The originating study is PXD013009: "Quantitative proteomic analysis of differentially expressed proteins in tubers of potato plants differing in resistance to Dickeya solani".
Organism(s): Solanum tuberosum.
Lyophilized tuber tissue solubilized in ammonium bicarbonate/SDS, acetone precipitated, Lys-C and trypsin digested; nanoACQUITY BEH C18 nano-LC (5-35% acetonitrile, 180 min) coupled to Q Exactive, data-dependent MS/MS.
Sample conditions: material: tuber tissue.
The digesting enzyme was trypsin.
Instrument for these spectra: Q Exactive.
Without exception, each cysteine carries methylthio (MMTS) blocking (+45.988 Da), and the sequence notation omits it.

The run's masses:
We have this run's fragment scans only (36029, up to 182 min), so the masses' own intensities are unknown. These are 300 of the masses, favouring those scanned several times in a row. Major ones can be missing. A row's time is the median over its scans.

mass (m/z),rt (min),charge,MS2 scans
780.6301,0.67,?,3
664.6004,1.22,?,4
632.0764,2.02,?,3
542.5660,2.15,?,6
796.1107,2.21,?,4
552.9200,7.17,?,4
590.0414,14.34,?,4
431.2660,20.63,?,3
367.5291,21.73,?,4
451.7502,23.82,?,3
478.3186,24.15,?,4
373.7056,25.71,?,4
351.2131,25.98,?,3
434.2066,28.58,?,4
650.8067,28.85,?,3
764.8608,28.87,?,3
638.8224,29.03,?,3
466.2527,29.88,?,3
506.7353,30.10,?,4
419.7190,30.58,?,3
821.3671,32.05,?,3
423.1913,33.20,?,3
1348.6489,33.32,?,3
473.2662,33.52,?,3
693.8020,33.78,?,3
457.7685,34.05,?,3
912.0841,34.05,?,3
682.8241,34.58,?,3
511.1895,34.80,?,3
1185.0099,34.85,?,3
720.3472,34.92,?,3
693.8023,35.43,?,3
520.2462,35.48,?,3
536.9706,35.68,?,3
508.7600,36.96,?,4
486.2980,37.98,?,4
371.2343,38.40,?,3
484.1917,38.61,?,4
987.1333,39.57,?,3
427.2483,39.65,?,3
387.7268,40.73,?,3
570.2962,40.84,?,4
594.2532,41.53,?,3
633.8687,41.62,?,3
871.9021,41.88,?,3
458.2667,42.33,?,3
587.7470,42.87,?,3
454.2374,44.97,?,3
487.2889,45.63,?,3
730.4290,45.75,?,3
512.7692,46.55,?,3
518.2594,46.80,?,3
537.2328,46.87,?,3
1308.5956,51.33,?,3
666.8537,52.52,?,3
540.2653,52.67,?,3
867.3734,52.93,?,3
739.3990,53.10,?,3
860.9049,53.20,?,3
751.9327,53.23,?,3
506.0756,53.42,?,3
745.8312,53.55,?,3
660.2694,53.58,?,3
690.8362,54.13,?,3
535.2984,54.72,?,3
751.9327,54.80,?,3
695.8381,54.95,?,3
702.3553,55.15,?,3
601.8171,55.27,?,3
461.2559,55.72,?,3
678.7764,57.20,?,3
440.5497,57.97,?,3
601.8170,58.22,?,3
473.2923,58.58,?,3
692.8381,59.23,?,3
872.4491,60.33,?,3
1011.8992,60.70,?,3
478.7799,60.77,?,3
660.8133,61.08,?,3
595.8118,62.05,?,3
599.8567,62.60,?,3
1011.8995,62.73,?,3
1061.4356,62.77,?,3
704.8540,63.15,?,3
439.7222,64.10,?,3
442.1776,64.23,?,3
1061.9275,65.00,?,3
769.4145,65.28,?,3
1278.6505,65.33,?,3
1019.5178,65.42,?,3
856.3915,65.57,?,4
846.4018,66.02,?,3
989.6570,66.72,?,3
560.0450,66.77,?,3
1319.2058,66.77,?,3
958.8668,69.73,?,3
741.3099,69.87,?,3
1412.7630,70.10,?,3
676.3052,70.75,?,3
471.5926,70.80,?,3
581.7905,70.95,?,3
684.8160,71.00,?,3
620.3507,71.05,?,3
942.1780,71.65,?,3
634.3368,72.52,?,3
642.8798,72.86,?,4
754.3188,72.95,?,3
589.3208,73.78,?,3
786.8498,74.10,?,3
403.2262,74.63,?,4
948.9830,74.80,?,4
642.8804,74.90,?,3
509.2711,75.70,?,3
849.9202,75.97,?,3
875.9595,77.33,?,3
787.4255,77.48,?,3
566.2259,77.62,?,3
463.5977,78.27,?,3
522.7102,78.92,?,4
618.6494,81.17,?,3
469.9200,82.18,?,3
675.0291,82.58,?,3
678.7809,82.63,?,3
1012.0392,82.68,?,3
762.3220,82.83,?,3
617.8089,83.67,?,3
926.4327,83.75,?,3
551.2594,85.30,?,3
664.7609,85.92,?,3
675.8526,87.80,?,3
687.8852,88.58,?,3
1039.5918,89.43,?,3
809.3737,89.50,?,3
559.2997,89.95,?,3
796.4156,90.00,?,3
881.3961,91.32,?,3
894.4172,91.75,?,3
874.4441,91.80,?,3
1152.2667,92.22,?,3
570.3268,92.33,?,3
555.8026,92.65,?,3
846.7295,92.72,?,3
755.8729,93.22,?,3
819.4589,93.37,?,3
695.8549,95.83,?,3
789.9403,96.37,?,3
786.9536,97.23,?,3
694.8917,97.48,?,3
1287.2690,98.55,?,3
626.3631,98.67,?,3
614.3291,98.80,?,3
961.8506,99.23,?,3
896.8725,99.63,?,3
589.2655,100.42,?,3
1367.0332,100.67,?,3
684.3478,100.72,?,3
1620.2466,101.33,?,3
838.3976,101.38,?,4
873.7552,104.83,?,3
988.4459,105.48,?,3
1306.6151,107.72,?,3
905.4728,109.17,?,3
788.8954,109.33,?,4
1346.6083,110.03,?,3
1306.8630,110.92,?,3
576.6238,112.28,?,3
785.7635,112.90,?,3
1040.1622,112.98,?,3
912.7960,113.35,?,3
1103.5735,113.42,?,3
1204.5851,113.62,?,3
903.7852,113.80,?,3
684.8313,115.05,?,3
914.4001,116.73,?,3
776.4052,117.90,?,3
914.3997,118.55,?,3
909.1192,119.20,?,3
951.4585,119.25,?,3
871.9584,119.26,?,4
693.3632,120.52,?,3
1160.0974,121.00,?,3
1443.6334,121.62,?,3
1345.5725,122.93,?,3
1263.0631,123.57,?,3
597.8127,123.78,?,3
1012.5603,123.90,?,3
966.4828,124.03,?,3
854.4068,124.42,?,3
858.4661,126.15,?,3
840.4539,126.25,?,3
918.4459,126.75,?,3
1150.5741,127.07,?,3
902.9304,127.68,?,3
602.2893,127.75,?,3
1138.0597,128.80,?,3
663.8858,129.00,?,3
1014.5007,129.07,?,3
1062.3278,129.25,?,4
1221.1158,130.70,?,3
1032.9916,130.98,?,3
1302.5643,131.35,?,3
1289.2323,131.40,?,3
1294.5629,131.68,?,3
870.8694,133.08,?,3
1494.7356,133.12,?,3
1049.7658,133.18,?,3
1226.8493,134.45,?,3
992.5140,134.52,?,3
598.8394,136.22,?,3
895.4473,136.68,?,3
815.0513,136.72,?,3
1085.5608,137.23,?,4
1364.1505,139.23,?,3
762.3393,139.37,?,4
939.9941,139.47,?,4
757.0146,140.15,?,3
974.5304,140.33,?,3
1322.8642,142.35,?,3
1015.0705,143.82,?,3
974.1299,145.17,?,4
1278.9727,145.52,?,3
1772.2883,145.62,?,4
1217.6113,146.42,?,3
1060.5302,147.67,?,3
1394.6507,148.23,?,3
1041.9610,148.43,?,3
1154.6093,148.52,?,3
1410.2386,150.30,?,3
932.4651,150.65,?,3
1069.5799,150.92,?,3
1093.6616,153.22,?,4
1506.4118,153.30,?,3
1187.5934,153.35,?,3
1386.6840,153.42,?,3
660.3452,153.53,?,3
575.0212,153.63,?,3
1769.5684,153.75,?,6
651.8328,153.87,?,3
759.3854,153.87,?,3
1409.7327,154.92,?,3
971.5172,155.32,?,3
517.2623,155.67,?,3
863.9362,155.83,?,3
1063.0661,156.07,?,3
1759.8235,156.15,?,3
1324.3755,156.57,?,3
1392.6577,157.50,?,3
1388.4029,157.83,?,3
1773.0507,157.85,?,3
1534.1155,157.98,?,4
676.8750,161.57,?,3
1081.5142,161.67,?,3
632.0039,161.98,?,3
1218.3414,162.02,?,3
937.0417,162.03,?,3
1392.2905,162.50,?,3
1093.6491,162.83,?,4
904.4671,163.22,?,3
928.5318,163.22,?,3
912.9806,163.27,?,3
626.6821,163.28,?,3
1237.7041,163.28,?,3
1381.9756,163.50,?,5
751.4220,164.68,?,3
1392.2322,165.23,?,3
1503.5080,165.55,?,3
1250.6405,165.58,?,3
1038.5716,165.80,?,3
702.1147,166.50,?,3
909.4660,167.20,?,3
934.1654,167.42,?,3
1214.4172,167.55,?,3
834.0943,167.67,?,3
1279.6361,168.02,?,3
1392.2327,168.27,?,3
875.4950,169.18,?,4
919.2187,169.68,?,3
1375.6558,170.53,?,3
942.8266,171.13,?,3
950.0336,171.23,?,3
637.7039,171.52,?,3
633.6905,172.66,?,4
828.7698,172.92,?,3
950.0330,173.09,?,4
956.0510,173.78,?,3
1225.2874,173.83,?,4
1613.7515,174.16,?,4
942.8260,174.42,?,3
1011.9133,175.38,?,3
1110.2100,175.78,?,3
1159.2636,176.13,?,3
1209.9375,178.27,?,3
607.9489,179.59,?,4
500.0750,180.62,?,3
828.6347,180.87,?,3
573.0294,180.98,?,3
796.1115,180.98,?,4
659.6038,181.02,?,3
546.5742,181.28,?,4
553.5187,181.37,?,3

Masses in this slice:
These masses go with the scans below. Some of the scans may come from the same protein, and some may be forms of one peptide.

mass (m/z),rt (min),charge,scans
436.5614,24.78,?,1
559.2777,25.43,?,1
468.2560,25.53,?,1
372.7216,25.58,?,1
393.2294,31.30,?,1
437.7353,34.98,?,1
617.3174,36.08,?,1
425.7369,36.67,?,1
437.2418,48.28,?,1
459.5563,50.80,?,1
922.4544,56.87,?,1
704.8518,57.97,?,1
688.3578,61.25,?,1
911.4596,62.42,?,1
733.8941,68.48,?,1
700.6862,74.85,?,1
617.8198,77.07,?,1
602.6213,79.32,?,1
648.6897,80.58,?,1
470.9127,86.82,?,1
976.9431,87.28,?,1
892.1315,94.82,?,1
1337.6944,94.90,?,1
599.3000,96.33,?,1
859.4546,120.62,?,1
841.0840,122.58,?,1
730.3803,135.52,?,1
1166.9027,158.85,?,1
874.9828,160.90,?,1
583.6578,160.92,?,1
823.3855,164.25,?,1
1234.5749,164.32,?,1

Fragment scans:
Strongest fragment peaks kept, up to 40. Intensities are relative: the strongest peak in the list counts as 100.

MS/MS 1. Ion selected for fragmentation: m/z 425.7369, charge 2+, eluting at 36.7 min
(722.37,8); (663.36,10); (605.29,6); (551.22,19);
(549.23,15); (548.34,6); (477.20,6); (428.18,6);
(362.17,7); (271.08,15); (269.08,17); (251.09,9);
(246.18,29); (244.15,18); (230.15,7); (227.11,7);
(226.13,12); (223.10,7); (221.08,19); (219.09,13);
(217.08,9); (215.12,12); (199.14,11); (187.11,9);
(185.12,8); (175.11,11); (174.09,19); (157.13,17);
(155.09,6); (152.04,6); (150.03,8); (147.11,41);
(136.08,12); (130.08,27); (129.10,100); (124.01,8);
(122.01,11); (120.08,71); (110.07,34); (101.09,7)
Matched peaks:
* 147.11 = y1 +K
* 246.18 = y2 +V
* 722.37 = y6
* 605.29 = b5
* 129.10 = y1-H2O
* 362.17 = DVF internal
* 120.08 = immonium F
Potential peptides:
#1 KDVFDVK (90%)

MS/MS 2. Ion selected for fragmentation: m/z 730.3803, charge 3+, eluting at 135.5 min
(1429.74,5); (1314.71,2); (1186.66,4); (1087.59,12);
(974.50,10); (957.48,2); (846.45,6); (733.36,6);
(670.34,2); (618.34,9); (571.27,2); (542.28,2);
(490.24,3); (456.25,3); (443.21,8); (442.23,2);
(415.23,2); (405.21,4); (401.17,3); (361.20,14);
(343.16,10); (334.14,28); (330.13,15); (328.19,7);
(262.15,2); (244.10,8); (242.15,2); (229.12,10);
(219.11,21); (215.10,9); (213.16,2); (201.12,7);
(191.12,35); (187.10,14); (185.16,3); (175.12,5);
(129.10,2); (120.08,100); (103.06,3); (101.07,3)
Matched peaks:
* 175.12 = y1 +R
* 361.20 = y2 +W
* 490.24 = y3 +E
* 618.34 = y4 +K
* 733.36 = y5 +D
* 846.45 = y6 +L
* 974.50 = y7 +Q
* 1087.59 = y8 +I
* 1186.66 = y9 +V
* 1314.71 = y10 +Q
* 1429.74 = y11 +D
* 219.11 = b2 +FA
* 334.14 = b3 +D
* 957.48 = y7-NH3
* 191.12 = a2
* 201.12 = DL-CO internal
* 213.16 = LV internal
* 215.10 = DV internal
* 229.12 = DL internal
* 242.15 = IQ internal
* 328.19 = VDL internal
* 330.13 = DVD internal
* 343.16 = VDQ internal
* 401.17 = ADVD internal
* 442.23 = VDQV internal
* 443.21 = DVDL internal
* 456.25 = LVDQ internal
* 101.07 = immonium Q
* 120.08 = immonium F
Potential peptides:
#1 FADVDLVDQVIQLDKEWR (99%)

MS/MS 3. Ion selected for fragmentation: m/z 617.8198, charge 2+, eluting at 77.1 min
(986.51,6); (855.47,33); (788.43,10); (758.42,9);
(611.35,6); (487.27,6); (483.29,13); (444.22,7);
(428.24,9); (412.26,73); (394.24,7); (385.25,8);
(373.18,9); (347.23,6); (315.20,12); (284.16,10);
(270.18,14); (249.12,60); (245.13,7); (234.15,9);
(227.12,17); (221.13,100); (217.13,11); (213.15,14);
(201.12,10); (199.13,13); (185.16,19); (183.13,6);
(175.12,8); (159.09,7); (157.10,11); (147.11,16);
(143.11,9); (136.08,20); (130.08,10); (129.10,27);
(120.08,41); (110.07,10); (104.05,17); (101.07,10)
Matched peaks:
* 147.11 = y1 +K
* 412.26 = y4 +PPA
* 483.29 = y5 +A
* 611.35 = y6 +Q
* 758.42 = y7 +F
* 855.47 = y8 +P
* 428.24 = y8++
* 986.51 = y9 +M
* 249.12 = b2 +TF
* 129.10 = y1-H2O
* 394.24 = y4-H2O
* 221.13 = a2
* 217.13 = PF-CO internal
* 245.13 = PF internal
* 373.18 = PFQ internal
* 444.22 = PFQA internal
* 104.05 = immonium M
* 120.08 = immonium F
Potential peptides:
#1 TFMPFQAPPAK (99%)

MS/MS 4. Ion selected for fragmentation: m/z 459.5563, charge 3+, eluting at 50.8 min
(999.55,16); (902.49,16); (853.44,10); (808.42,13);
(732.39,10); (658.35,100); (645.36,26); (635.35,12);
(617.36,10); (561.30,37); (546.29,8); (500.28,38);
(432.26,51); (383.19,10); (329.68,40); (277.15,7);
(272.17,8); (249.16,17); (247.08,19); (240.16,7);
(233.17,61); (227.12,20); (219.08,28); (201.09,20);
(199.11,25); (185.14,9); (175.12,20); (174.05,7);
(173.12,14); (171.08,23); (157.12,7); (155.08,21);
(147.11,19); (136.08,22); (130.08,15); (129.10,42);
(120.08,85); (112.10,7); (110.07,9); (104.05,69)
Matched peaks:
* 147.11 = y1 +K
* 617.36 = y5
* 732.39 = y6 +D
* 902.49 = y8 +GL
* 999.55 = y9 +P
* 500.28 = y9++
* 247.08 = b2 +MD
* 129.10 = y1-H2O
* 130.08 = y1-NH3
* 219.08 = a2
* 383.19 = PGLD internal
* 104.05 = immonium M
Potential peptides:
#1 MDMPGLDKENVK (99%)

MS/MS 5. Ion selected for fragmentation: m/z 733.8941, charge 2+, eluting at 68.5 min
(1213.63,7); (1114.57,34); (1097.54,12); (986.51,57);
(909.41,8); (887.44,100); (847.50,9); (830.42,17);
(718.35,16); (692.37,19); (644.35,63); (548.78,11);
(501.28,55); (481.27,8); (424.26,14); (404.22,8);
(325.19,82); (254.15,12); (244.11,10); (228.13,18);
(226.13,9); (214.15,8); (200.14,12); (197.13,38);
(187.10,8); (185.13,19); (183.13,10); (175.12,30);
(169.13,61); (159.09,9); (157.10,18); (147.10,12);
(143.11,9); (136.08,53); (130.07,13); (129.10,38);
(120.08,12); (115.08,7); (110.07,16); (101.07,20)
Matched peaks:
* 175.12 = y1 +R
* 644.35 = y6
* 830.42 = y8 +GE
* 887.44 = y9 +G
* 986.51 = y10 +V
* 1114.57 = y11 +Q
* 1213.63 = y12 +V
* 157.10 = b2 +GV
* 254.15 = b3 +P
* 481.27 = b5 +VQ
* 1097.54 = y11-NH3
* 548.78 = y11-H2O++
* 325.19 = PVQ internal
* 424.26 = VPVQ internal
Potential peptides:
#1 GVPVQVGGEPGLAMR (99%)

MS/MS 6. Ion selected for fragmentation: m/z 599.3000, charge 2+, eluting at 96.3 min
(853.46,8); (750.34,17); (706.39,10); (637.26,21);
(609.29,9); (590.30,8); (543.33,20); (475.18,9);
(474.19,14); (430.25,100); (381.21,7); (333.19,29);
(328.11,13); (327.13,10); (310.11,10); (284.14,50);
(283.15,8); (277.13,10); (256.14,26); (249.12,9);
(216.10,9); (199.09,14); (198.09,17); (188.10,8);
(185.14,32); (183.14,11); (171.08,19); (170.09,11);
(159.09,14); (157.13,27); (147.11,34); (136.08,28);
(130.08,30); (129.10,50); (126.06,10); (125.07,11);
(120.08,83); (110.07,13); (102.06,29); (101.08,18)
Matched peaks:
* 147.11 = y1 +K
* 333.19 = y2 +W
* 430.25 = y3 +P
* 543.33 = y4 +L
* 706.39 = y5 +Y
* 853.46 = y6 +F
* 216.10 = b2 +QS
* 198.09 = b2-H2O
* 327.13 = b3-H2O
* 328.11 = b3-NH3
* 474.19 = b4-H2O
* 475.18 = b4-NH3
* 637.26 = b5-H2O
* 750.34 = b6-H2O
* 188.10 = a2
* 590.30 = parent-H2O++
* 256.14 = PW-CO internal
* 284.14 = PW internal
* 120.08 = immonium F
* 136.08 = immonium Y
* 159.09 = immonium W
Potential peptides:
#1 QSEFYLPWK (99%)

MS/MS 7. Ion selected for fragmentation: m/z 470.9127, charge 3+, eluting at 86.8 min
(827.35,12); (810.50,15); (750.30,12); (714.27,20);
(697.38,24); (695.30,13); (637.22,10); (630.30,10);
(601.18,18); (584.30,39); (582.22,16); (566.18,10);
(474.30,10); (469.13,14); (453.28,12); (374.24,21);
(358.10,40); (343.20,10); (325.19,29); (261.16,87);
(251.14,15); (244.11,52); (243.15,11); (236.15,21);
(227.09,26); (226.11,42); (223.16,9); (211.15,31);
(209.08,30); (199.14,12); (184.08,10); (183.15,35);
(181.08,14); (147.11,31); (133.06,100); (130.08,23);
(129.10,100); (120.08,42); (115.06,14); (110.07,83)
Matched peaks:
* 147.11 = y1 +K
* 261.16 = y2 +N
* 374.24 = y3 +L
* 236.15 = y4++ +P
* 474.30 = y8++
* 601.18 = b5
* 714.27 = b6 +L
* 827.35 = b7 +L
* 130.08 = y1-NH3
* 243.15 = y2-H2O
* 325.19 = PLN internal
* 358.10 = CAH internal
* 110.07 = immonium H
Potential peptides:
#1 DQCAHLLIPLNK (99%)

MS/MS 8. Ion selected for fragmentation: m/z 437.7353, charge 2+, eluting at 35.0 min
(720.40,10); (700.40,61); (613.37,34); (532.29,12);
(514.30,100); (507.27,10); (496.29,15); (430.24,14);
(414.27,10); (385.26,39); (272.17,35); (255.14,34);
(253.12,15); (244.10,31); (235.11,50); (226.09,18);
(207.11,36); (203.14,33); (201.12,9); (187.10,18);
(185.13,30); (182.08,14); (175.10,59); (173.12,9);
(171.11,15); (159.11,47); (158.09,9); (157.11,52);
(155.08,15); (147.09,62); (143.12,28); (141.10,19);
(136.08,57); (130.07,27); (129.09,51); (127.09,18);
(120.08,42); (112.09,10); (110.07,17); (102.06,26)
Matched peaks:
* 272.17 = y2 +PR
* 385.26 = y3 +I
* 514.30 = y4 +E
* 613.37 = y5 +V
* 700.40 = y6 +S
* 157.11 = y1-H2O
* 158.09 = y1-NH3
* 496.29 = y4-H2O
* 244.10 = b3-H2O
* 102.06 = immonium E
* 112.09 = immonium R-NH3
Potential peptides:
#1 SSSVEIPR (99%)

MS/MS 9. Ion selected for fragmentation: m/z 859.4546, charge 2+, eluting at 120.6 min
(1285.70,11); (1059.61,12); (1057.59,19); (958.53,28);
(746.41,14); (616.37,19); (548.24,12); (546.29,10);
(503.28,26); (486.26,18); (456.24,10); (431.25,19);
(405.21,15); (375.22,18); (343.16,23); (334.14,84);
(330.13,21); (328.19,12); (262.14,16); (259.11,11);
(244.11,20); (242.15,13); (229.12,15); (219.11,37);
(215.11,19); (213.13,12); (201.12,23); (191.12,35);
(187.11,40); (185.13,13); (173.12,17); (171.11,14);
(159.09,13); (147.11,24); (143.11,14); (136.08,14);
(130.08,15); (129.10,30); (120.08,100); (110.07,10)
Compared with scan 2, this peptide measures about 471.22 Da lighter. Shared peaks include scan 2's b2 and b3. Shifted by that mass: scan 2's y4 to 147.11 (y1 here), y5 to 262.14 (y2 here), y6 to 375.22 (y3 here), y7 to 503.28 (y4 here), y8 to 616.37 (y5 here).
Matched peaks:
* 147.11 = y1 +K
* 262.14 = y2 +D
* 375.22 = y3 +L
* 503.28 = y4 +Q
* 616.37 = y5 +I
* 958.53 = y8 +DQV
* 1057.59 = y9 +V
* 1285.70 = y11 +DL
* 219.11 = b2 +FA
* 334.14 = b3 +D
* 548.24 = b5 +VD
* 486.26 = y4-NH3
* 191.12 = a2
* 229.12 = DL internal
* 328.19 = VDL internal
* 343.16 = VDQ internal
* 120.08 = immonium F
Potential peptides:
#1 FADVDLVDQVIQLDK (99%)

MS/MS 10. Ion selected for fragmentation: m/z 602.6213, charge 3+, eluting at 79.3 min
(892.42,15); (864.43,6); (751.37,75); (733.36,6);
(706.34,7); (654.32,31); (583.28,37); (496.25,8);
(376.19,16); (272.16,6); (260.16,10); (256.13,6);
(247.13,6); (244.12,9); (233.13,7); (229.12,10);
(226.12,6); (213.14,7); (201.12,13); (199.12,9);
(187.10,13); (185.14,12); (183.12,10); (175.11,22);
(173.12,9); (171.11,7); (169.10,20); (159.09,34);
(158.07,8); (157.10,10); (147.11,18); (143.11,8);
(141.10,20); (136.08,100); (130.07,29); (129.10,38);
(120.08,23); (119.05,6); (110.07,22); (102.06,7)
Matched peaks:
* 496.25 = y4
* 583.28 = y5 +S
* 654.32 = y6 +A
* 751.37 = y7 +P
* 376.19 = y7++
* 706.34 = b6
* 892.42 = b7 +W
* 733.36 = y7-H2O
* 864.43 = a7
* 141.10 = PA-CO internal
* 169.10 = PA internal
* 229.12 = DL internal
* 136.08 = immonium Y
* 159.09 = immonium W
Potential peptides:
#1 KYDLEGWYPASSAYR (90%)

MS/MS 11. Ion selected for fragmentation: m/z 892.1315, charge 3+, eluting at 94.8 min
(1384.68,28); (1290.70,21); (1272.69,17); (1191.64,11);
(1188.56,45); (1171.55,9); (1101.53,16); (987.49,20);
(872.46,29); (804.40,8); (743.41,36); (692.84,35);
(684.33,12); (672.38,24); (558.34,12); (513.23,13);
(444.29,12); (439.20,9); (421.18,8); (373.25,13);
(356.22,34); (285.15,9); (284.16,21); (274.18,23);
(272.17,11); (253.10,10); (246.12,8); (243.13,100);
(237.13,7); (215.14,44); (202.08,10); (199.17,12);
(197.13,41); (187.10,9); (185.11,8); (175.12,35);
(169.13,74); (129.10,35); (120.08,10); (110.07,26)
Matched peaks:
* 175.12 = y1 +R
* 373.25 = y3 +VV
* 444.29 = y4 +A
* 558.34 = y5 +N
* 672.38 = y6 +N
* 743.41 = y7 +A
* 872.46 = y8 +E
* 987.49 = y9 +D
* 1101.53 = y10 +N
* 1188.56 = y11 +S
* 1384.68 = y13 +PV
* 692.84 = y13++
* 243.13 = b2 +LE
* 356.22 = b3 +I
* 1191.64 = b11
* 1290.70 = b12 +V
* 684.33 = y13-NH3++
* 1272.69 = b12-H2O
* 215.14 = a2
* 169.13 = VP-CO internal
* 197.13 = VP internal
* 202.08 = SN internal
* 237.13 = VH internal
* 284.16 = SVP internal
* 513.23 = PVSND internal
* 110.07 = immonium H
Potential peptides:
#1 LEIIGNLVHDSVPVSNDEANNAVVR (99%)

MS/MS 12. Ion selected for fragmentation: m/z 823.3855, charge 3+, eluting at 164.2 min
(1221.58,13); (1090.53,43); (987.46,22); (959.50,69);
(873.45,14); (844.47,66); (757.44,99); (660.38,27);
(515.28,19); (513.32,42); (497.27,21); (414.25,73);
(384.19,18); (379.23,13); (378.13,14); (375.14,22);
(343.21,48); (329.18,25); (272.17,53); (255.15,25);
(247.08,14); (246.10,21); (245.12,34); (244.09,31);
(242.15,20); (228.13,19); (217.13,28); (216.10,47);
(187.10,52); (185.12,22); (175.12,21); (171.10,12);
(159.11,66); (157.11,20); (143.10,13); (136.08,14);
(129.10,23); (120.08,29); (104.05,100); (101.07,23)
Matched peaks:
* 272.17 = y2 +PR
* 343.21 = y3 +A
* 414.25 = y4 +A
* 513.32 = y5 +V
* 660.38 = y6 +F
* 757.44 = y7 +P
* 844.47 = y8 +S
* 959.50 = y9 +D
* 1090.53 = y10 +M
* 1221.58 = y11 +M
* 515.28 = b5
* 873.45 = b8 +LNM
* 255.15 = y2-NH3
* 384.19 = b4-H2O
* 497.27 = b5-H2O
* 987.46 = b9-NH3
* 159.11 = a2
* 228.13 = LN internal
* 244.09 = DQ internal
* 329.18 = SQL internal
* 375.14 = MDQ internal
* 101.07 = immonium Q
* 104.05 = immonium M
* 120.08 = immonium F
Potential peptides:
#1 SVSQLLNMMDQMMDSPFVAAPR (99%)

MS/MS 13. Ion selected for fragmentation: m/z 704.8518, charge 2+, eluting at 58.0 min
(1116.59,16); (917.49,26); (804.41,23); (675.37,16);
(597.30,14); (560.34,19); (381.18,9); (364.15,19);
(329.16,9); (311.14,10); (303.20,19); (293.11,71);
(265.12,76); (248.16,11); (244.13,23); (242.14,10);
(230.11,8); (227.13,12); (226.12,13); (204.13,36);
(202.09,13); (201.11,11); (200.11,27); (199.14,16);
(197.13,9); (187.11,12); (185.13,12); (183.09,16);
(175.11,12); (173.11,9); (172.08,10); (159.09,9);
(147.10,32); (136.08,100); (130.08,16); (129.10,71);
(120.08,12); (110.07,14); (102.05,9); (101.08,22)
Matched peaks:
* 204.13 = y2 +GK
* 303.20 = y3 +V
* 560.34 = y6 +GSL
* 675.37 = y7 +D
* 804.41 = y8 +E
* 917.49 = y9 +L
* 1116.59 = y11 +AQ
* 293.11 = b2 +YE
* 364.15 = b3 +A
* 265.12 = a2
* 136.08 = immonium Y
Potential peptides:
#1 YEAQLEDGSLVGK (99%)

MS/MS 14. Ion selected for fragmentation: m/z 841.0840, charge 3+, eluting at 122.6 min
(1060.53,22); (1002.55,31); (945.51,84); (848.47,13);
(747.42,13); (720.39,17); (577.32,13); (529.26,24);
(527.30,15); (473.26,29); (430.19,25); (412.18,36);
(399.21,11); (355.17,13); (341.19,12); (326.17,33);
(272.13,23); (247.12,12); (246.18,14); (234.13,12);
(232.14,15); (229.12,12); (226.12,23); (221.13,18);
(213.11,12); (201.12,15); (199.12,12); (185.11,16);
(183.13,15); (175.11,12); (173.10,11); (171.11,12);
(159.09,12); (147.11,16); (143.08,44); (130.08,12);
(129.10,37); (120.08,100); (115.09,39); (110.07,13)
Matched peaks:
* 232.14 = y2 +GR
* 720.39 = y6
* 945.51 = y8 +PQ
* 473.26 = y8++
* 1060.53 = y9 +D
* 326.17 = IDP internal
* 110.07 = immonium H
* 120.08 = immonium F
Potential peptides:
#1 IPTAHYEFGANFIDPQMMLIGR (60%)

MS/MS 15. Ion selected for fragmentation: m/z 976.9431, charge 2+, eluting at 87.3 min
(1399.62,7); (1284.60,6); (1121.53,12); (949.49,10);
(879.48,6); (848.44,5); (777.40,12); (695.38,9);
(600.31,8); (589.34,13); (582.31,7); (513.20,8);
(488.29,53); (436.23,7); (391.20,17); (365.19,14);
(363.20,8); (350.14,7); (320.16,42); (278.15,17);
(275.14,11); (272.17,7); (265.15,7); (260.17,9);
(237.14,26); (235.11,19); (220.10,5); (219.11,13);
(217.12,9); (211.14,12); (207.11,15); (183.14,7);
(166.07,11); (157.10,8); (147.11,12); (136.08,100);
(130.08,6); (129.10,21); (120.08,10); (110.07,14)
Matched peaks:
* 278.15 = y2 +MK
* 488.29 = y4 +PL
* 589.34 = y5 +T
* 777.40 = y7 +GM
* 848.44 = y8 +A
* 949.49 = y9 +T
* 1121.53 = y11 +GD
* 1284.60 = y12 +Y
* 1399.62 = y13 +D
* 320.16 = b3 +GVY
* 391.20 = b4 +A
* 129.10 = a2
* 363.20 = a4
* 207.11 = YA-CO internal
* 235.11 = YA internal
* 350.14 = AYD internal
* 513.20 = YAYD internal
* 136.08 = immonium Y
Potential peptides:
#1 GVYAYDYGDTAGMTPLMK (99%)

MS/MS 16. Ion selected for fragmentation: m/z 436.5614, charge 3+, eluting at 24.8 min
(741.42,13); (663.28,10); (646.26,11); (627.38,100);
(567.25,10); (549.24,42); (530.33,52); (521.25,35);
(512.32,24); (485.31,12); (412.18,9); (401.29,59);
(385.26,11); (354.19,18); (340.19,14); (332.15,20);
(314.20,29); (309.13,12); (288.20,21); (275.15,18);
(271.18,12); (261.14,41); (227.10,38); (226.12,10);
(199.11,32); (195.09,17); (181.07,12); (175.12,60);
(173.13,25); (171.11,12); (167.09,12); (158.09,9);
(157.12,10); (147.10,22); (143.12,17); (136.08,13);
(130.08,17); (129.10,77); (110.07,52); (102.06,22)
Matched peaks:
* 175.12 = y1 +R
* 288.20 = y2 +I
* 401.29 = y3 +I
* 530.33 = y4 +E
* 627.38 = y5 +P
* 314.20 = y5++
* 741.42 = y6 +N
* 567.25 = b5
* 158.09 = y1-NH3
* 271.18 = y2-NH3
* 512.32 = y4-H2O
* 412.18 = b4-H2O
* 549.24 = b5-H2O
* 663.28 = b6-H2O
* 332.15 = b6-H2O++
* 227.10 = PE internal
* 309.13 = GHN internal
* 110.07 = immonium H
Potential peptides:
#1 EDKGHNPEIIR (99%)

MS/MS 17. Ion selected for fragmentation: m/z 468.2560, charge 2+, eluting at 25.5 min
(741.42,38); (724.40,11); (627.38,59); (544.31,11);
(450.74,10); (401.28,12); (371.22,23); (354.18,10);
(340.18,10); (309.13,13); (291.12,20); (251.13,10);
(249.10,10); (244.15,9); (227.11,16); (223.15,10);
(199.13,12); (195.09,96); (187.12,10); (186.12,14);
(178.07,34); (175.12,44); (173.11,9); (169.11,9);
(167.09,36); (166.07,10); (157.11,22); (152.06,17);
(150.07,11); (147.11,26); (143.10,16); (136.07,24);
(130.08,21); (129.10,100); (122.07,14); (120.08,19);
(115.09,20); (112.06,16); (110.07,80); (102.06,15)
Relative to scan 16, the neutral mass is about 372.16 Da lighter. Shared peaks include scan 16's y1, y3, y5 and y6. Shifted by that mass: scan 16's b5 to 195.09 (b2 here).
Matched peaks:
* 175.12 = y1 +R
* 401.28 = y3 +II
* 627.38 = y5 +PE
* 741.42 = y6 +N
* 371.22 = y6++
* 195.09 = b2 +GH
* 309.13 = b3 +N
* 724.40 = y6-NH3
* 291.12 = b3-H2O
* 167.09 = a2
* 110.07 = immonium H
Potential peptides:
#1 GHNPEIIR (95%)

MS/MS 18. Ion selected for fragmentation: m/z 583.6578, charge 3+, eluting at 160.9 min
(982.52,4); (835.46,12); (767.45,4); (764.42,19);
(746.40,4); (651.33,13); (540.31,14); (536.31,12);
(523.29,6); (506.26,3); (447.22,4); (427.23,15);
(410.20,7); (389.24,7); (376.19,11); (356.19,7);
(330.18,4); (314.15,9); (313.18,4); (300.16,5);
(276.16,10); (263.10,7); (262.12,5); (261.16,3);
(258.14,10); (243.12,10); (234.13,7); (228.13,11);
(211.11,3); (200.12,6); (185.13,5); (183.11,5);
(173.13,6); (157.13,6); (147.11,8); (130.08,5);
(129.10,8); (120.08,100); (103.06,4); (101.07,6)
Matched peaks:
* 147.11 = y1 +K
* 276.16 = y2 +E
* 389.24 = y3 +L
* 536.31 = y4 +F
* 651.33 = y5 +D
* 764.42 = y6 +L
* 835.46 = y7 +A
* 982.52 = y8 +F
* 228.13 = b2 +LN
* 356.19 = b3 +Q
* 427.23 = b4 +A
* 540.31 = b5 +L
* 767.45 = b7 +IN
* 258.14 = y2-H2O
* 746.40 = y6-H2O
* 211.11 = b2-NH3
* 410.20 = b4-NH3
* 523.29 = b5-NH3
* 261.16 = FL internal
* 263.10 = DF internal
* 300.16 = ALD internal
* 313.18 = QAL internal
* 314.15 = NQA internal
* 376.19 = LDF internal
* 447.22 = FALD internal
* 101.07 = immonium Q
* 120.08 = immonium F
Potential peptides:
#1 LNQALINFALDFLEK (99%)

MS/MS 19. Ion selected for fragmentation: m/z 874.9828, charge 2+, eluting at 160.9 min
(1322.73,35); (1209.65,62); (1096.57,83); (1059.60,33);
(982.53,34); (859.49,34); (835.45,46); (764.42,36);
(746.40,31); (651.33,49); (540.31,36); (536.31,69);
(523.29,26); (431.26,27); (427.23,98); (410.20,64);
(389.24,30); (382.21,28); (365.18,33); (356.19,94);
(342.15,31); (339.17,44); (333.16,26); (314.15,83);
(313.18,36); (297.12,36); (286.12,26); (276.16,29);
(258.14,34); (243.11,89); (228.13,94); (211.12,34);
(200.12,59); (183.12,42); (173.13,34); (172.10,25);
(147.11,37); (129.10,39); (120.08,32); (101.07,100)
The same neutral mass as scan 18, at another charge and at about the same time. The peaks in common include that scan's y1, y2, y3, y4, y5, y6, y7 and y8.
Matched peaks:
* 147.11 = y1 +K
* 276.16 = y2 +E
* 389.24 = y3 +L
* 536.31 = y4 +F
* 651.33 = y5 +D
* 764.42 = y6 +L
* 835.45 = y7 +A
* 982.53 = y8 +F
* 1096.57 = y9 +N
* 1209.65 = y10 +I
* 1322.73 = y11 +L
* 228.13 = b2 +LN
* 356.19 = b3 +Q
* 427.23 = b4 +A
* 540.31 = b5 +L
* 746.40 = y6-H2O
* 339.17 = b3-NH3
* 410.20 = b4-NH3
* 523.29 = b5-NH3
* 333.16 = NFA internal
* 101.07 = immonium Q
* 120.08 = immonium F
Potential peptides:
#1 LNQALINFALDFLEK (99%)

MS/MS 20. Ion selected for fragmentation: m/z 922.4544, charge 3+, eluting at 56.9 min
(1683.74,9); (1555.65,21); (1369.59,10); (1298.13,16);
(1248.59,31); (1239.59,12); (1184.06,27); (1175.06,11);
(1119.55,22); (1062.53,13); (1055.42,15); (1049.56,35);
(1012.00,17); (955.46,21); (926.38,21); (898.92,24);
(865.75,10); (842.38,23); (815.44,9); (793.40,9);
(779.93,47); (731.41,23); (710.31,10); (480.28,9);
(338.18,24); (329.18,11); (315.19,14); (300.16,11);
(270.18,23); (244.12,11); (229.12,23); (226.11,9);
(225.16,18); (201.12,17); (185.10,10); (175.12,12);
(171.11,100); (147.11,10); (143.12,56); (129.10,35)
Matched peaks:
* 175.12 = y1 +R
* 338.18 = y2 +Y
* 710.31 = y5 +NEE
* 926.38 = y7 +SE
* 1055.42 = y8 +E
* 1369.59 = y11 +GEK
* 1555.65 = y13 +GE
* 1683.74 = y14 +K
* 842.38 = y14++
* 898.92 = y15++ +I
* 955.46 = y16++ +I
* 1012.00 = y17++ +L
* 1062.53 = y18++ +T
* 1119.55 = y19++ +N
* 1184.06 = y20++ +E
* 1248.59 = y21++ +E
* 1298.13 = y22++ +V
* 865.75 = y22+++
* 171.11 = b2 +VA
* 1175.06 = y20-H2O++
* 1239.59 = y21-H2O++
* 143.12 = a2
* 201.12 = VE-CO internal
* 229.12 = VE internal
* 300.16 = AVE internal
* 329.18 = NTL internal
Potential peptides:
#1 VAVEENTLIIKGEGEKESENEEYR (99%)

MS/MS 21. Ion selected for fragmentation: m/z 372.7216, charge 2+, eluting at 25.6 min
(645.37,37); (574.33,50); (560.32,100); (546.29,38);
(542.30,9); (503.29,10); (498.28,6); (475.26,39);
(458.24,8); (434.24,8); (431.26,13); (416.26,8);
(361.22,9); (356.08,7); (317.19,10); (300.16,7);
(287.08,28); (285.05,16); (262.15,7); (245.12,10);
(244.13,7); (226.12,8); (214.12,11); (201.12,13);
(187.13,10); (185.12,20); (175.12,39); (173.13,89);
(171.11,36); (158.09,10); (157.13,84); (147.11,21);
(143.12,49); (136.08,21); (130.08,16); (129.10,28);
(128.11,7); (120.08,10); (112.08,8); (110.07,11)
Matched peaks:
* 175.12 = y1 +R
* 317.19 = y3 +AA
* 416.26 = y4 +V
* 503.29 = y5 +S
* 560.32 = y6 +G
* 185.12 = b2 +AL
* 300.16 = y3-NH3
* 542.30 = y6-H2O
* 157.13 = a2
Potential peptides:
#1 ALGSVAAR (99%)

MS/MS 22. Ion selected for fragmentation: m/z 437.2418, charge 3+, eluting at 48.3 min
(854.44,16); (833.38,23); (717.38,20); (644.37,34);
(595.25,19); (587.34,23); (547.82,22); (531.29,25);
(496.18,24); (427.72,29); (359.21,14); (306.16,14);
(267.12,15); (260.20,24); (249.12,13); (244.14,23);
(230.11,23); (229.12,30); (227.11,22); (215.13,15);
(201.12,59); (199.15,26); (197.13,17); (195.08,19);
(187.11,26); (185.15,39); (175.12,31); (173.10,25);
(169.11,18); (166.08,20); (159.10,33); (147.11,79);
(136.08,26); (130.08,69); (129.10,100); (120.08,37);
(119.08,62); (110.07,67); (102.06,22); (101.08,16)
Matched peaks:
* 147.11 = y1 +K
* 260.20 = y2 +I
* 717.38 = y6
* 854.44 = y7 +H
* 427.72 = y7++
* 230.11 = b2 +TQ
* 129.10 = y1-H2O
* 130.08 = y1-NH3
* 496.18 = HEND internal
* 110.07 = immonium H
Potential peptides:
#1 TQLLHENDVIK (99%)

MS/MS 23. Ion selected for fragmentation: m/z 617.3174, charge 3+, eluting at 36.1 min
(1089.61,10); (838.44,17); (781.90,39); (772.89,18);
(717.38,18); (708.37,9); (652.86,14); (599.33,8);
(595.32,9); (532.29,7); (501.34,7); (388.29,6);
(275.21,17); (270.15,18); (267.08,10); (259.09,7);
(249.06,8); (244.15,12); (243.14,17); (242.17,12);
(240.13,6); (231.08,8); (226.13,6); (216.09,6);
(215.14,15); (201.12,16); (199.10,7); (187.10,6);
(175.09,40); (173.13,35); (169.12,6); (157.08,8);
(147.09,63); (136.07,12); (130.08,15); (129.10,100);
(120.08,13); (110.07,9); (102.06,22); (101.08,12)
Matched peaks:
* 275.21 = y2 +KK
* 388.29 = y3 +L
* 1089.61 = y9
* 652.86 = y11++ +SQ
* 717.38 = y12++ +E
* 781.90 = y13++ +E
* 838.44 = y14++ +I
* 708.37 = y12-H2O++
* 772.89 = y13-H2O++
* 270.15 = b3-H2O
Potential peptides:
#1 SSIEESQSEKDELLKK (90%)

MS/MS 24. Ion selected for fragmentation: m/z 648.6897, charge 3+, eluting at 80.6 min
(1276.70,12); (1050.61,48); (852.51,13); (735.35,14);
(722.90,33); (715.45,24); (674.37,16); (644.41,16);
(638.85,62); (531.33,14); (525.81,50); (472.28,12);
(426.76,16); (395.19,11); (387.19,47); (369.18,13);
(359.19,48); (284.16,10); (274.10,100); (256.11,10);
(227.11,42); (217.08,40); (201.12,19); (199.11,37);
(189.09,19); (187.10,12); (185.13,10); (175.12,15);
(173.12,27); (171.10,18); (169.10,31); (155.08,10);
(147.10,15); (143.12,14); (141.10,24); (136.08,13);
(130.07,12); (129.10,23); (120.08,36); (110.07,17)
Matched peaks:
* 175.12 = y1 +R
* 531.33 = y5
* 644.41 = y6 +I
* 715.45 = y7 +A
* 852.51 = y8 +H
* 426.76 = y8++
* 1050.61 = y10 +PT
* 525.81 = y10++
* 1276.70 = y12 +PE
* 638.85 = y12++
* 674.37 = y13++ +A
* 722.90 = y14++ +P
* 217.08 = b2 +SE
* 274.10 = b3 +G
* 387.19 = b4 +L
* 369.18 = b4-H2O
* 189.09 = a2
* 359.19 = a4
* 141.10 = PA-CO internal
* 169.10 = PA internal
* 395.19 = PAPE internal
* 110.07 = immonium H
Potential peptides:
#1 SEGLIPAPEPTHAIAATIR (99%)

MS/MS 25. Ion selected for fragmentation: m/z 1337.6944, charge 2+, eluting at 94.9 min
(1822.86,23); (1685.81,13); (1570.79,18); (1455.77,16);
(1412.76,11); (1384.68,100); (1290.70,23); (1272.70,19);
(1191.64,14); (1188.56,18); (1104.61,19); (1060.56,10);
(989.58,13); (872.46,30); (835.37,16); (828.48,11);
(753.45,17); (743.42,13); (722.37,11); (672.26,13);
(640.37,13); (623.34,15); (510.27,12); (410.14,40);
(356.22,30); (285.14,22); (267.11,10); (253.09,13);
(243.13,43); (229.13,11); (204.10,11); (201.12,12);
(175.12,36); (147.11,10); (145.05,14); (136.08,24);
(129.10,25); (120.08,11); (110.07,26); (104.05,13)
Same neutral mass as scan 11, in a different charge state and at about the same time. Shared peaks include that scan's b3, b11, b12, y1, y7, y8, y11 and y13.
Matched peaks:
* 175.12 = y1 +R
* 743.42 = y7
* 872.46 = y8 +E
* 1188.56 = y11 +SND
* 1384.68 = y13 +PV
* 1570.79 = y15 +SV
* 1685.81 = y16 +D
* 1822.86 = y17 +H
* 243.13 = b2 +LE
* 356.22 = b3 +I
* 640.37 = b6 +IGN
* 753.45 = b7 +L
* 989.58 = b9 +VH
* 1104.61 = b10 +D
* 1191.64 = b11 +S
* 1290.70 = b12 +V
* 623.34 = b6-NH3
* 1272.70 = b12-H2O
* 110.07 = immonium H
Potential peptides:
#1 LEIIGNLVHDSVPVSNDEANNAVVR (99%)

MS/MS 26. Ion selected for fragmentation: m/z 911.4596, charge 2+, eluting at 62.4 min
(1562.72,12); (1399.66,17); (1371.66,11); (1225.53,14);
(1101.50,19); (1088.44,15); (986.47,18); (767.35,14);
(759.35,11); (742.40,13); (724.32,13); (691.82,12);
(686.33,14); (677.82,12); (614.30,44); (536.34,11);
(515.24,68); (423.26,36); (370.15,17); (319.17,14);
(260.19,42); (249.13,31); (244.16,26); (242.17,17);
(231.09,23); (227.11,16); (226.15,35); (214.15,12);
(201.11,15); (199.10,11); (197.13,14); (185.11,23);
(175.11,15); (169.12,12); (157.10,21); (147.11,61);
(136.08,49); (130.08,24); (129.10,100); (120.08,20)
Matched peaks:
* 423.26 = y3 +YIK
* 515.24 = b4
* 614.30 = b5 +V
* 742.40 = b6 +K
* 986.47 = b8 +ED
* 1101.50 = b9 +D
* 1399.66 = b12 +NAL
* 1562.72 = b13 +Y
* 129.10 = y1-H2O
* 691.82 = b12-NH3++
* 1371.66 = a12
* 136.08 = immonium Y
Potential peptides:
#1 RGWDVKEDDNALYIK (99%)

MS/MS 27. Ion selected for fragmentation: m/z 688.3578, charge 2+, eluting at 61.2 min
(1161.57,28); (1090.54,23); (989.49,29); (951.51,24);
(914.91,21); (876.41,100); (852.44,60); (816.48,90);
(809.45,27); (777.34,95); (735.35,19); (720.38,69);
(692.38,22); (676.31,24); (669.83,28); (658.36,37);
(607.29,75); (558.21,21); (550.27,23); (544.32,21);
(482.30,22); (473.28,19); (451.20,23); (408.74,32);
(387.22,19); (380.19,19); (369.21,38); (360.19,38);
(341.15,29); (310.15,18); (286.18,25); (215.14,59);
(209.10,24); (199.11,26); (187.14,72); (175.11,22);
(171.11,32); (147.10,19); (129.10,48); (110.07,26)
Matched peaks:
* 777.34 = y7
* 876.41 = y8 +V
* 989.49 = y9 +I
* 1090.54 = y10 +T
* 1161.57 = y11 +A
* 215.14 = b2 +TL
* 286.18 = b3 +A
* 387.22 = b4 +T
* 369.21 = b4-H2O
* 482.30 = b5-H2O
* 187.14 = a2
Potential peptides:
#1 TLATIVGSEEEAR (90%)

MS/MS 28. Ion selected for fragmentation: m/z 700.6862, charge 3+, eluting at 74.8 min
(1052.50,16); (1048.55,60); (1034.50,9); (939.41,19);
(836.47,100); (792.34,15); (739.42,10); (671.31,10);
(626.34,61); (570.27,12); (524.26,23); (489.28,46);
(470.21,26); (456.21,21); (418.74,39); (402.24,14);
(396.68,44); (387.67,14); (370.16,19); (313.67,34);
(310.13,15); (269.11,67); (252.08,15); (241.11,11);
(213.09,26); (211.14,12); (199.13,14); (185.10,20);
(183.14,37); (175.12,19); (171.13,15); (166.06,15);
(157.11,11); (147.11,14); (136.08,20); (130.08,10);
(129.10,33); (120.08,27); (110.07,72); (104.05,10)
Matched peaks:
* 175.12 = y1 +R
* 402.24 = y4 +GGL
* 489.28 = y5 +S
* 626.34 = y6 +H
* 313.67 = y6++
* 739.42 = y7 +I
* 836.47 = y8 +P
* 418.74 = y8++
* 1048.55 = y10 +PD
* 269.11 = b2 +MH
* 792.34 = b7
* 396.68 = b7++
* 939.41 = b8 +F
* 470.21 = b8++
* 1052.50 = b9 +I
* 157.11 = y1-H2O
* 387.67 = b7-H2O++
* 241.11 = a2
* 104.05 = immonium M
* 110.07 = immonium H
* 120.08 = immonium F
Potential peptides:
#1 MHTLGHDFIPDPIHSGGLR (99%)

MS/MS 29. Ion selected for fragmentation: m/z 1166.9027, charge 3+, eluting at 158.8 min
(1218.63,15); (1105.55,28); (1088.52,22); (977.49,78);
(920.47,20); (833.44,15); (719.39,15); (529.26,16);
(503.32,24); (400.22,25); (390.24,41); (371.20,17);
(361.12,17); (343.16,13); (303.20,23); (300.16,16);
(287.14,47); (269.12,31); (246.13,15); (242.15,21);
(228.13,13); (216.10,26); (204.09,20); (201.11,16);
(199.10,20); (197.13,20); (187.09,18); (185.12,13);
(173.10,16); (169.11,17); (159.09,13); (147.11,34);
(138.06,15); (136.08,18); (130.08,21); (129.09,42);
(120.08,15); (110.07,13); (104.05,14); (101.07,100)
Matched peaks:
* 147.11 = y1 +K
* 303.20 = y3 +GV
* 390.24 = y4 +S
* 503.32 = y5 +L
* 719.39 = y7 +SE
* 833.44 = y8 +N
* 920.47 = y9 +S
* 977.49 = y10 +G
* 1105.55 = y11 +Q
* 1218.63 = y12 +L
* 287.14 = b3 +ASQ
* 400.22 = b4 +L
* 529.26 = b5 +E
* 1088.52 = y11-NH3
* 269.12 = b3-H2O
* 216.10 = SQ internal
* 300.16 = LEG internal
* 343.16 = NDL internal
* 361.12 = MND internal
* 101.07 = immonium Q
* 104.05 = immonium M
* 110.07 = immonium H
Potential peptides:
#1 ASQLEGEVSQLQHDLITAMNDLQGSNSELSGVK (90%)

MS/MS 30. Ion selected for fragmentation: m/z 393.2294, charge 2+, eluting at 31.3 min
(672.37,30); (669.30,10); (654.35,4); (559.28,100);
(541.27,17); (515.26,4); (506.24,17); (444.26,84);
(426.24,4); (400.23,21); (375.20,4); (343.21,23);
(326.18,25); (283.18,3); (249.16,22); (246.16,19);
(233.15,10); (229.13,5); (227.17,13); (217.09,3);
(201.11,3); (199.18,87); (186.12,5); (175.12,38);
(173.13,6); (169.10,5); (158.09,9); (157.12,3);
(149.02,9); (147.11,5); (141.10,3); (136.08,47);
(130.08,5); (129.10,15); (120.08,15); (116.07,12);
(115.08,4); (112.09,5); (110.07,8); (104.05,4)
Matched peaks:
* 175.12 = y1 +R
* 246.16 = y2 +A
* 343.21 = y3 +P
* 444.26 = y4 +T
* 559.28 = y5 +D
* 672.37 = y6 +L
* 158.09 = y1-NH3
* 229.13 = y2-NH3
* 326.18 = y3-NH3
* 426.24 = y4-H2O
* 541.27 = y5-H2O
* 654.35 = y6-H2O
* 199.18 = a2
* 169.10 = PA internal
* 112.09 = immonium R-NH3
Potential peptides:
#1 LLDTPAR (99%)

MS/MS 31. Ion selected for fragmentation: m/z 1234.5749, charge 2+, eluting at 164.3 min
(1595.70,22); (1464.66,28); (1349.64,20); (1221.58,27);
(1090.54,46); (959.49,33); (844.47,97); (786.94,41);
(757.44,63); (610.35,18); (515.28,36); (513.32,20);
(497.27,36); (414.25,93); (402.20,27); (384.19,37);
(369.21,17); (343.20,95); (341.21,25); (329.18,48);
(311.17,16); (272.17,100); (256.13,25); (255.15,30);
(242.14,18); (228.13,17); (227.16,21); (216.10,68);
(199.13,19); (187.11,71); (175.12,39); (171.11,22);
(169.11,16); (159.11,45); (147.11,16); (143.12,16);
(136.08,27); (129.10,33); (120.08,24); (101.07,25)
Same neutral mass as scan 12, at another charge and at about the same time. Recurring here: that scan's y2, y4, y5, y7, y8, y9, y10 and y11.
Matched peaks:
* 272.17 = y2 +PR
* 414.25 = y4 +AA
* 513.32 = y5 +V
* 757.44 = y7 +PF
* 844.47 = y8 +S
* 959.49 = y9 +D
* 1090.54 = y10 +M
* 1221.58 = y11 +M
* 1349.64 = y12 +Q
* 1464.66 = y13 +D
* 1595.70 = y14 +M
* 187.11 = b2 +SV
* 402.20 = b4 +SQ
* 515.28 = b5 +L
* 255.15 = y2-NH3
* 256.13 = b3-H2O
* 384.19 = b4-H2O
* 497.27 = b5-H2O
* 610.35 = b6-H2O
* 216.10 = SQ internal
* 228.13 = LN internal
* 329.18 = SQL internal
* 101.07 = immonium Q
* 120.08 = immonium F
Potential peptides:
#1 SVSQLLNMMDQMMDSPFVAAPR (99%)

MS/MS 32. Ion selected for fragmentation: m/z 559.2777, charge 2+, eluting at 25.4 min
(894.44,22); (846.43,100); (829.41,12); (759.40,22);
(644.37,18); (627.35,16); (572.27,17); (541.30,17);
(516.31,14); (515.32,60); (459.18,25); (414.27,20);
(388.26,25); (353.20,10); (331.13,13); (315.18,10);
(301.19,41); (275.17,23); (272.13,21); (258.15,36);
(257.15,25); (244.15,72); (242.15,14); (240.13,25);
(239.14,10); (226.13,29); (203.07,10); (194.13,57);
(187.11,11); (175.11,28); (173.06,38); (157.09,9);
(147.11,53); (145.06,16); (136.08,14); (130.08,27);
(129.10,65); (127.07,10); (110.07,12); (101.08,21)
Matched peaks:
* 147.11 = y1 +K
* 275.17 = y2 +Q
* 388.26 = y3 +L
* 516.31 = y4 +Q
* 644.37 = y5 +Q
* 759.40 = y6 +D
* 846.43 = y7 +S
* 272.13 = b3 +DGV
* 258.15 = y2-NH3
* 627.35 = y5-NH3
* 829.41 = y7-NH3
* 145.06 = a2
* 331.13 = SDQ internal
* 459.18 = SDQQ internal
Potential peptides:
#1 DGVSDQQLQK (99%)

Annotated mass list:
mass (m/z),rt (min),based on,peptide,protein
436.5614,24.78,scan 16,EDKGHNPEIIR,serine--tRNA ligase (A0ABQ7WQG5)
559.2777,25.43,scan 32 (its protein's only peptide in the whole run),DGVSDQQLQK,X8 domain-containing protein (A0ABQ7UY42) (rests on one peptide)
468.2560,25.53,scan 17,GHNPEIIR,serine--tRNA ligase (A0ABQ7WQG5)
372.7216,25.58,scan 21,ALGSVAAR,Uncharacterized protein (A0ABQ7UB65)
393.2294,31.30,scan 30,LLDTPAR,tryptophan synthase (A0ABQ7VW08)
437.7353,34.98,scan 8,SSSVEIPR,tryptophan synthase (A0ABQ7VW08)
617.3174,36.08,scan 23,SSIEESQSEKDELLKK,Uncharacterized protein (A0ABQ7UB65)
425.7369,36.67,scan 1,KDVFDVK,SHSP domain-containing protein (A0ABQ7U5R2)
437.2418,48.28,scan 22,TQLLHENDVIK,Uncharacterized protein (A0ABQ7UB65)
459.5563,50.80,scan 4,MDMPGLDKENVK,SHSP domain-containing protein (A0ABQ7U5R2)
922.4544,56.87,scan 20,VAVEENTLIIKGEGEKESENEEYR,SHSP domain-containing protein (A0ABQ7U5R2)
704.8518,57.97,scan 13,YEAQLEDGSLVGK,peptidylprolyl isomerase (M1BV78)
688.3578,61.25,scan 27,TLATIVGSEEEAR,MORF/ORRM1/DAG-like MORF domain-containing protein (A0ABQ7WBX5)
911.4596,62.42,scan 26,RGWDVKEDDNALYIK,SHSP domain-containing protein (A0ABQ7U5R2)
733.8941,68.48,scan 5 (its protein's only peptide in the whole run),GVPVQVGGEPGLAMR,Long-chain acyl-CoA synthetase (M1BGS9) (rests on one peptide)
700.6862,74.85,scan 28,MHTLGHDFIPDPIHSGGLR,tryptophan synthase (A0ABQ7VW08)
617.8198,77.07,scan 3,TFMPFQAPPAK,serine--tRNA ligase (A0ABQ7WQG5)
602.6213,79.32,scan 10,KYDLEGWYPASSAYR,serine--tRNA ligase (A0ABQ7WQG5)
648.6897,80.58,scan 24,SEGLIPAPEPTHAIAATIR,tryptophan synthase (A0ABQ7VW08)
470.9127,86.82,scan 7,DQCAHLLIPLNK,NADH dehydrogenase [ubiquinone] 1 beta subcomplex subunit 7 (A0ABQ7UYS0)
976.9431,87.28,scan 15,GVYAYDYGDTAGMTPLMK,tryptophan synthase (A0ABQ7VW08)
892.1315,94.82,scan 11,LEIIGNLVHDSVPVSNDEANNAVVR,serine--tRNA ligase (A0ABQ7WQG5)
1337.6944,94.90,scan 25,LEIIGNLVHDSVPVSNDEANNAVVR,serine--tRNA ligase (A0ABQ7WQG5)
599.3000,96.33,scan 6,QSEFYLPWK,NADH dehydrogenase [ubiquinone] 1 beta subcomplex subunit 7 (A0ABQ7UYS0)
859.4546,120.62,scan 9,FADVDLVDQVIQLDK,serine--tRNA ligase (A0ABQ7WQG5)
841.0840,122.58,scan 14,IPTAHYEFGANFIDPQMMLIGR (uncertain),"Mitochondrial import receptor subunit TOM40-1-like (A0ABQ7UM28), if the peptide is right"
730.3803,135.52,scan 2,FADVDLVDQVIQLDKEWR,serine--tRNA ligase (A0ABQ7WQG5)
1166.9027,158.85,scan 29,ASQLEGEVSQLQHDLITAMNDLQGSNSELSGVK,Uncharacterized protein (A0ABQ7UB65)
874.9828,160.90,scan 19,LNQALINFALDFLEK,serine--tRNA ligase (A0ABQ7WQG5)
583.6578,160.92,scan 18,LNQALINFALDFLEK,serine--tRNA ligase (A0ABQ7WQG5)
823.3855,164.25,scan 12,SVSQLLNMMDQMMDSPFVAAPR,SHSP domain-containing protein (A0ABQ7U5R2)
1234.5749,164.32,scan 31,SVSQLLNMMDQMMDSPFVAAPR,SHSP domain-containing protein (A0ABQ7U5R2)

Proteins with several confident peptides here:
- Scans 1, 4, 12, 20, 26 and 31: 5 peptides of SHSP domain-containing protein (KY290_034691, A0ABQ7U5R2). These scans cover residues 81-102, 112-162 and 203-209 of its 211 residues.
- Scans 2, 3, 9, 10, 11, 16, 17, 18, 19 and 25: 8 peptides of serine--tRNA ligase (KY290_002578, A0ABQ7WQG5). These scans cover residues 9-19, 26-43, 105-129, 176-190, 340-354 and 428-438 of its 447 residues.
- Scans 6 and 7: 2 peptides of NADH dehydrogenase [ubiquinone] 1 beta subcomplex subunit 7 (KY290_020455, A0ABQ7UYS0). These scans cover residues 28-39 and 42-50 of its 100 residues.
- Scans 8, 15, 24, 28 and 30: 5 peptides of tryptophan synthase (KY290_009829, A0ABQ7VW08). These scans cover residues 47-54, 130-136, 342-378 and 415-433 of its 492 residues.
- Scans 21, 22, 23 and 29: 4 peptides of Uncharacterized protein (KY290_032108, A0ABQ7UB65). These scans cover residues 46-56, 64-79 and 89-129 of its 308 residues.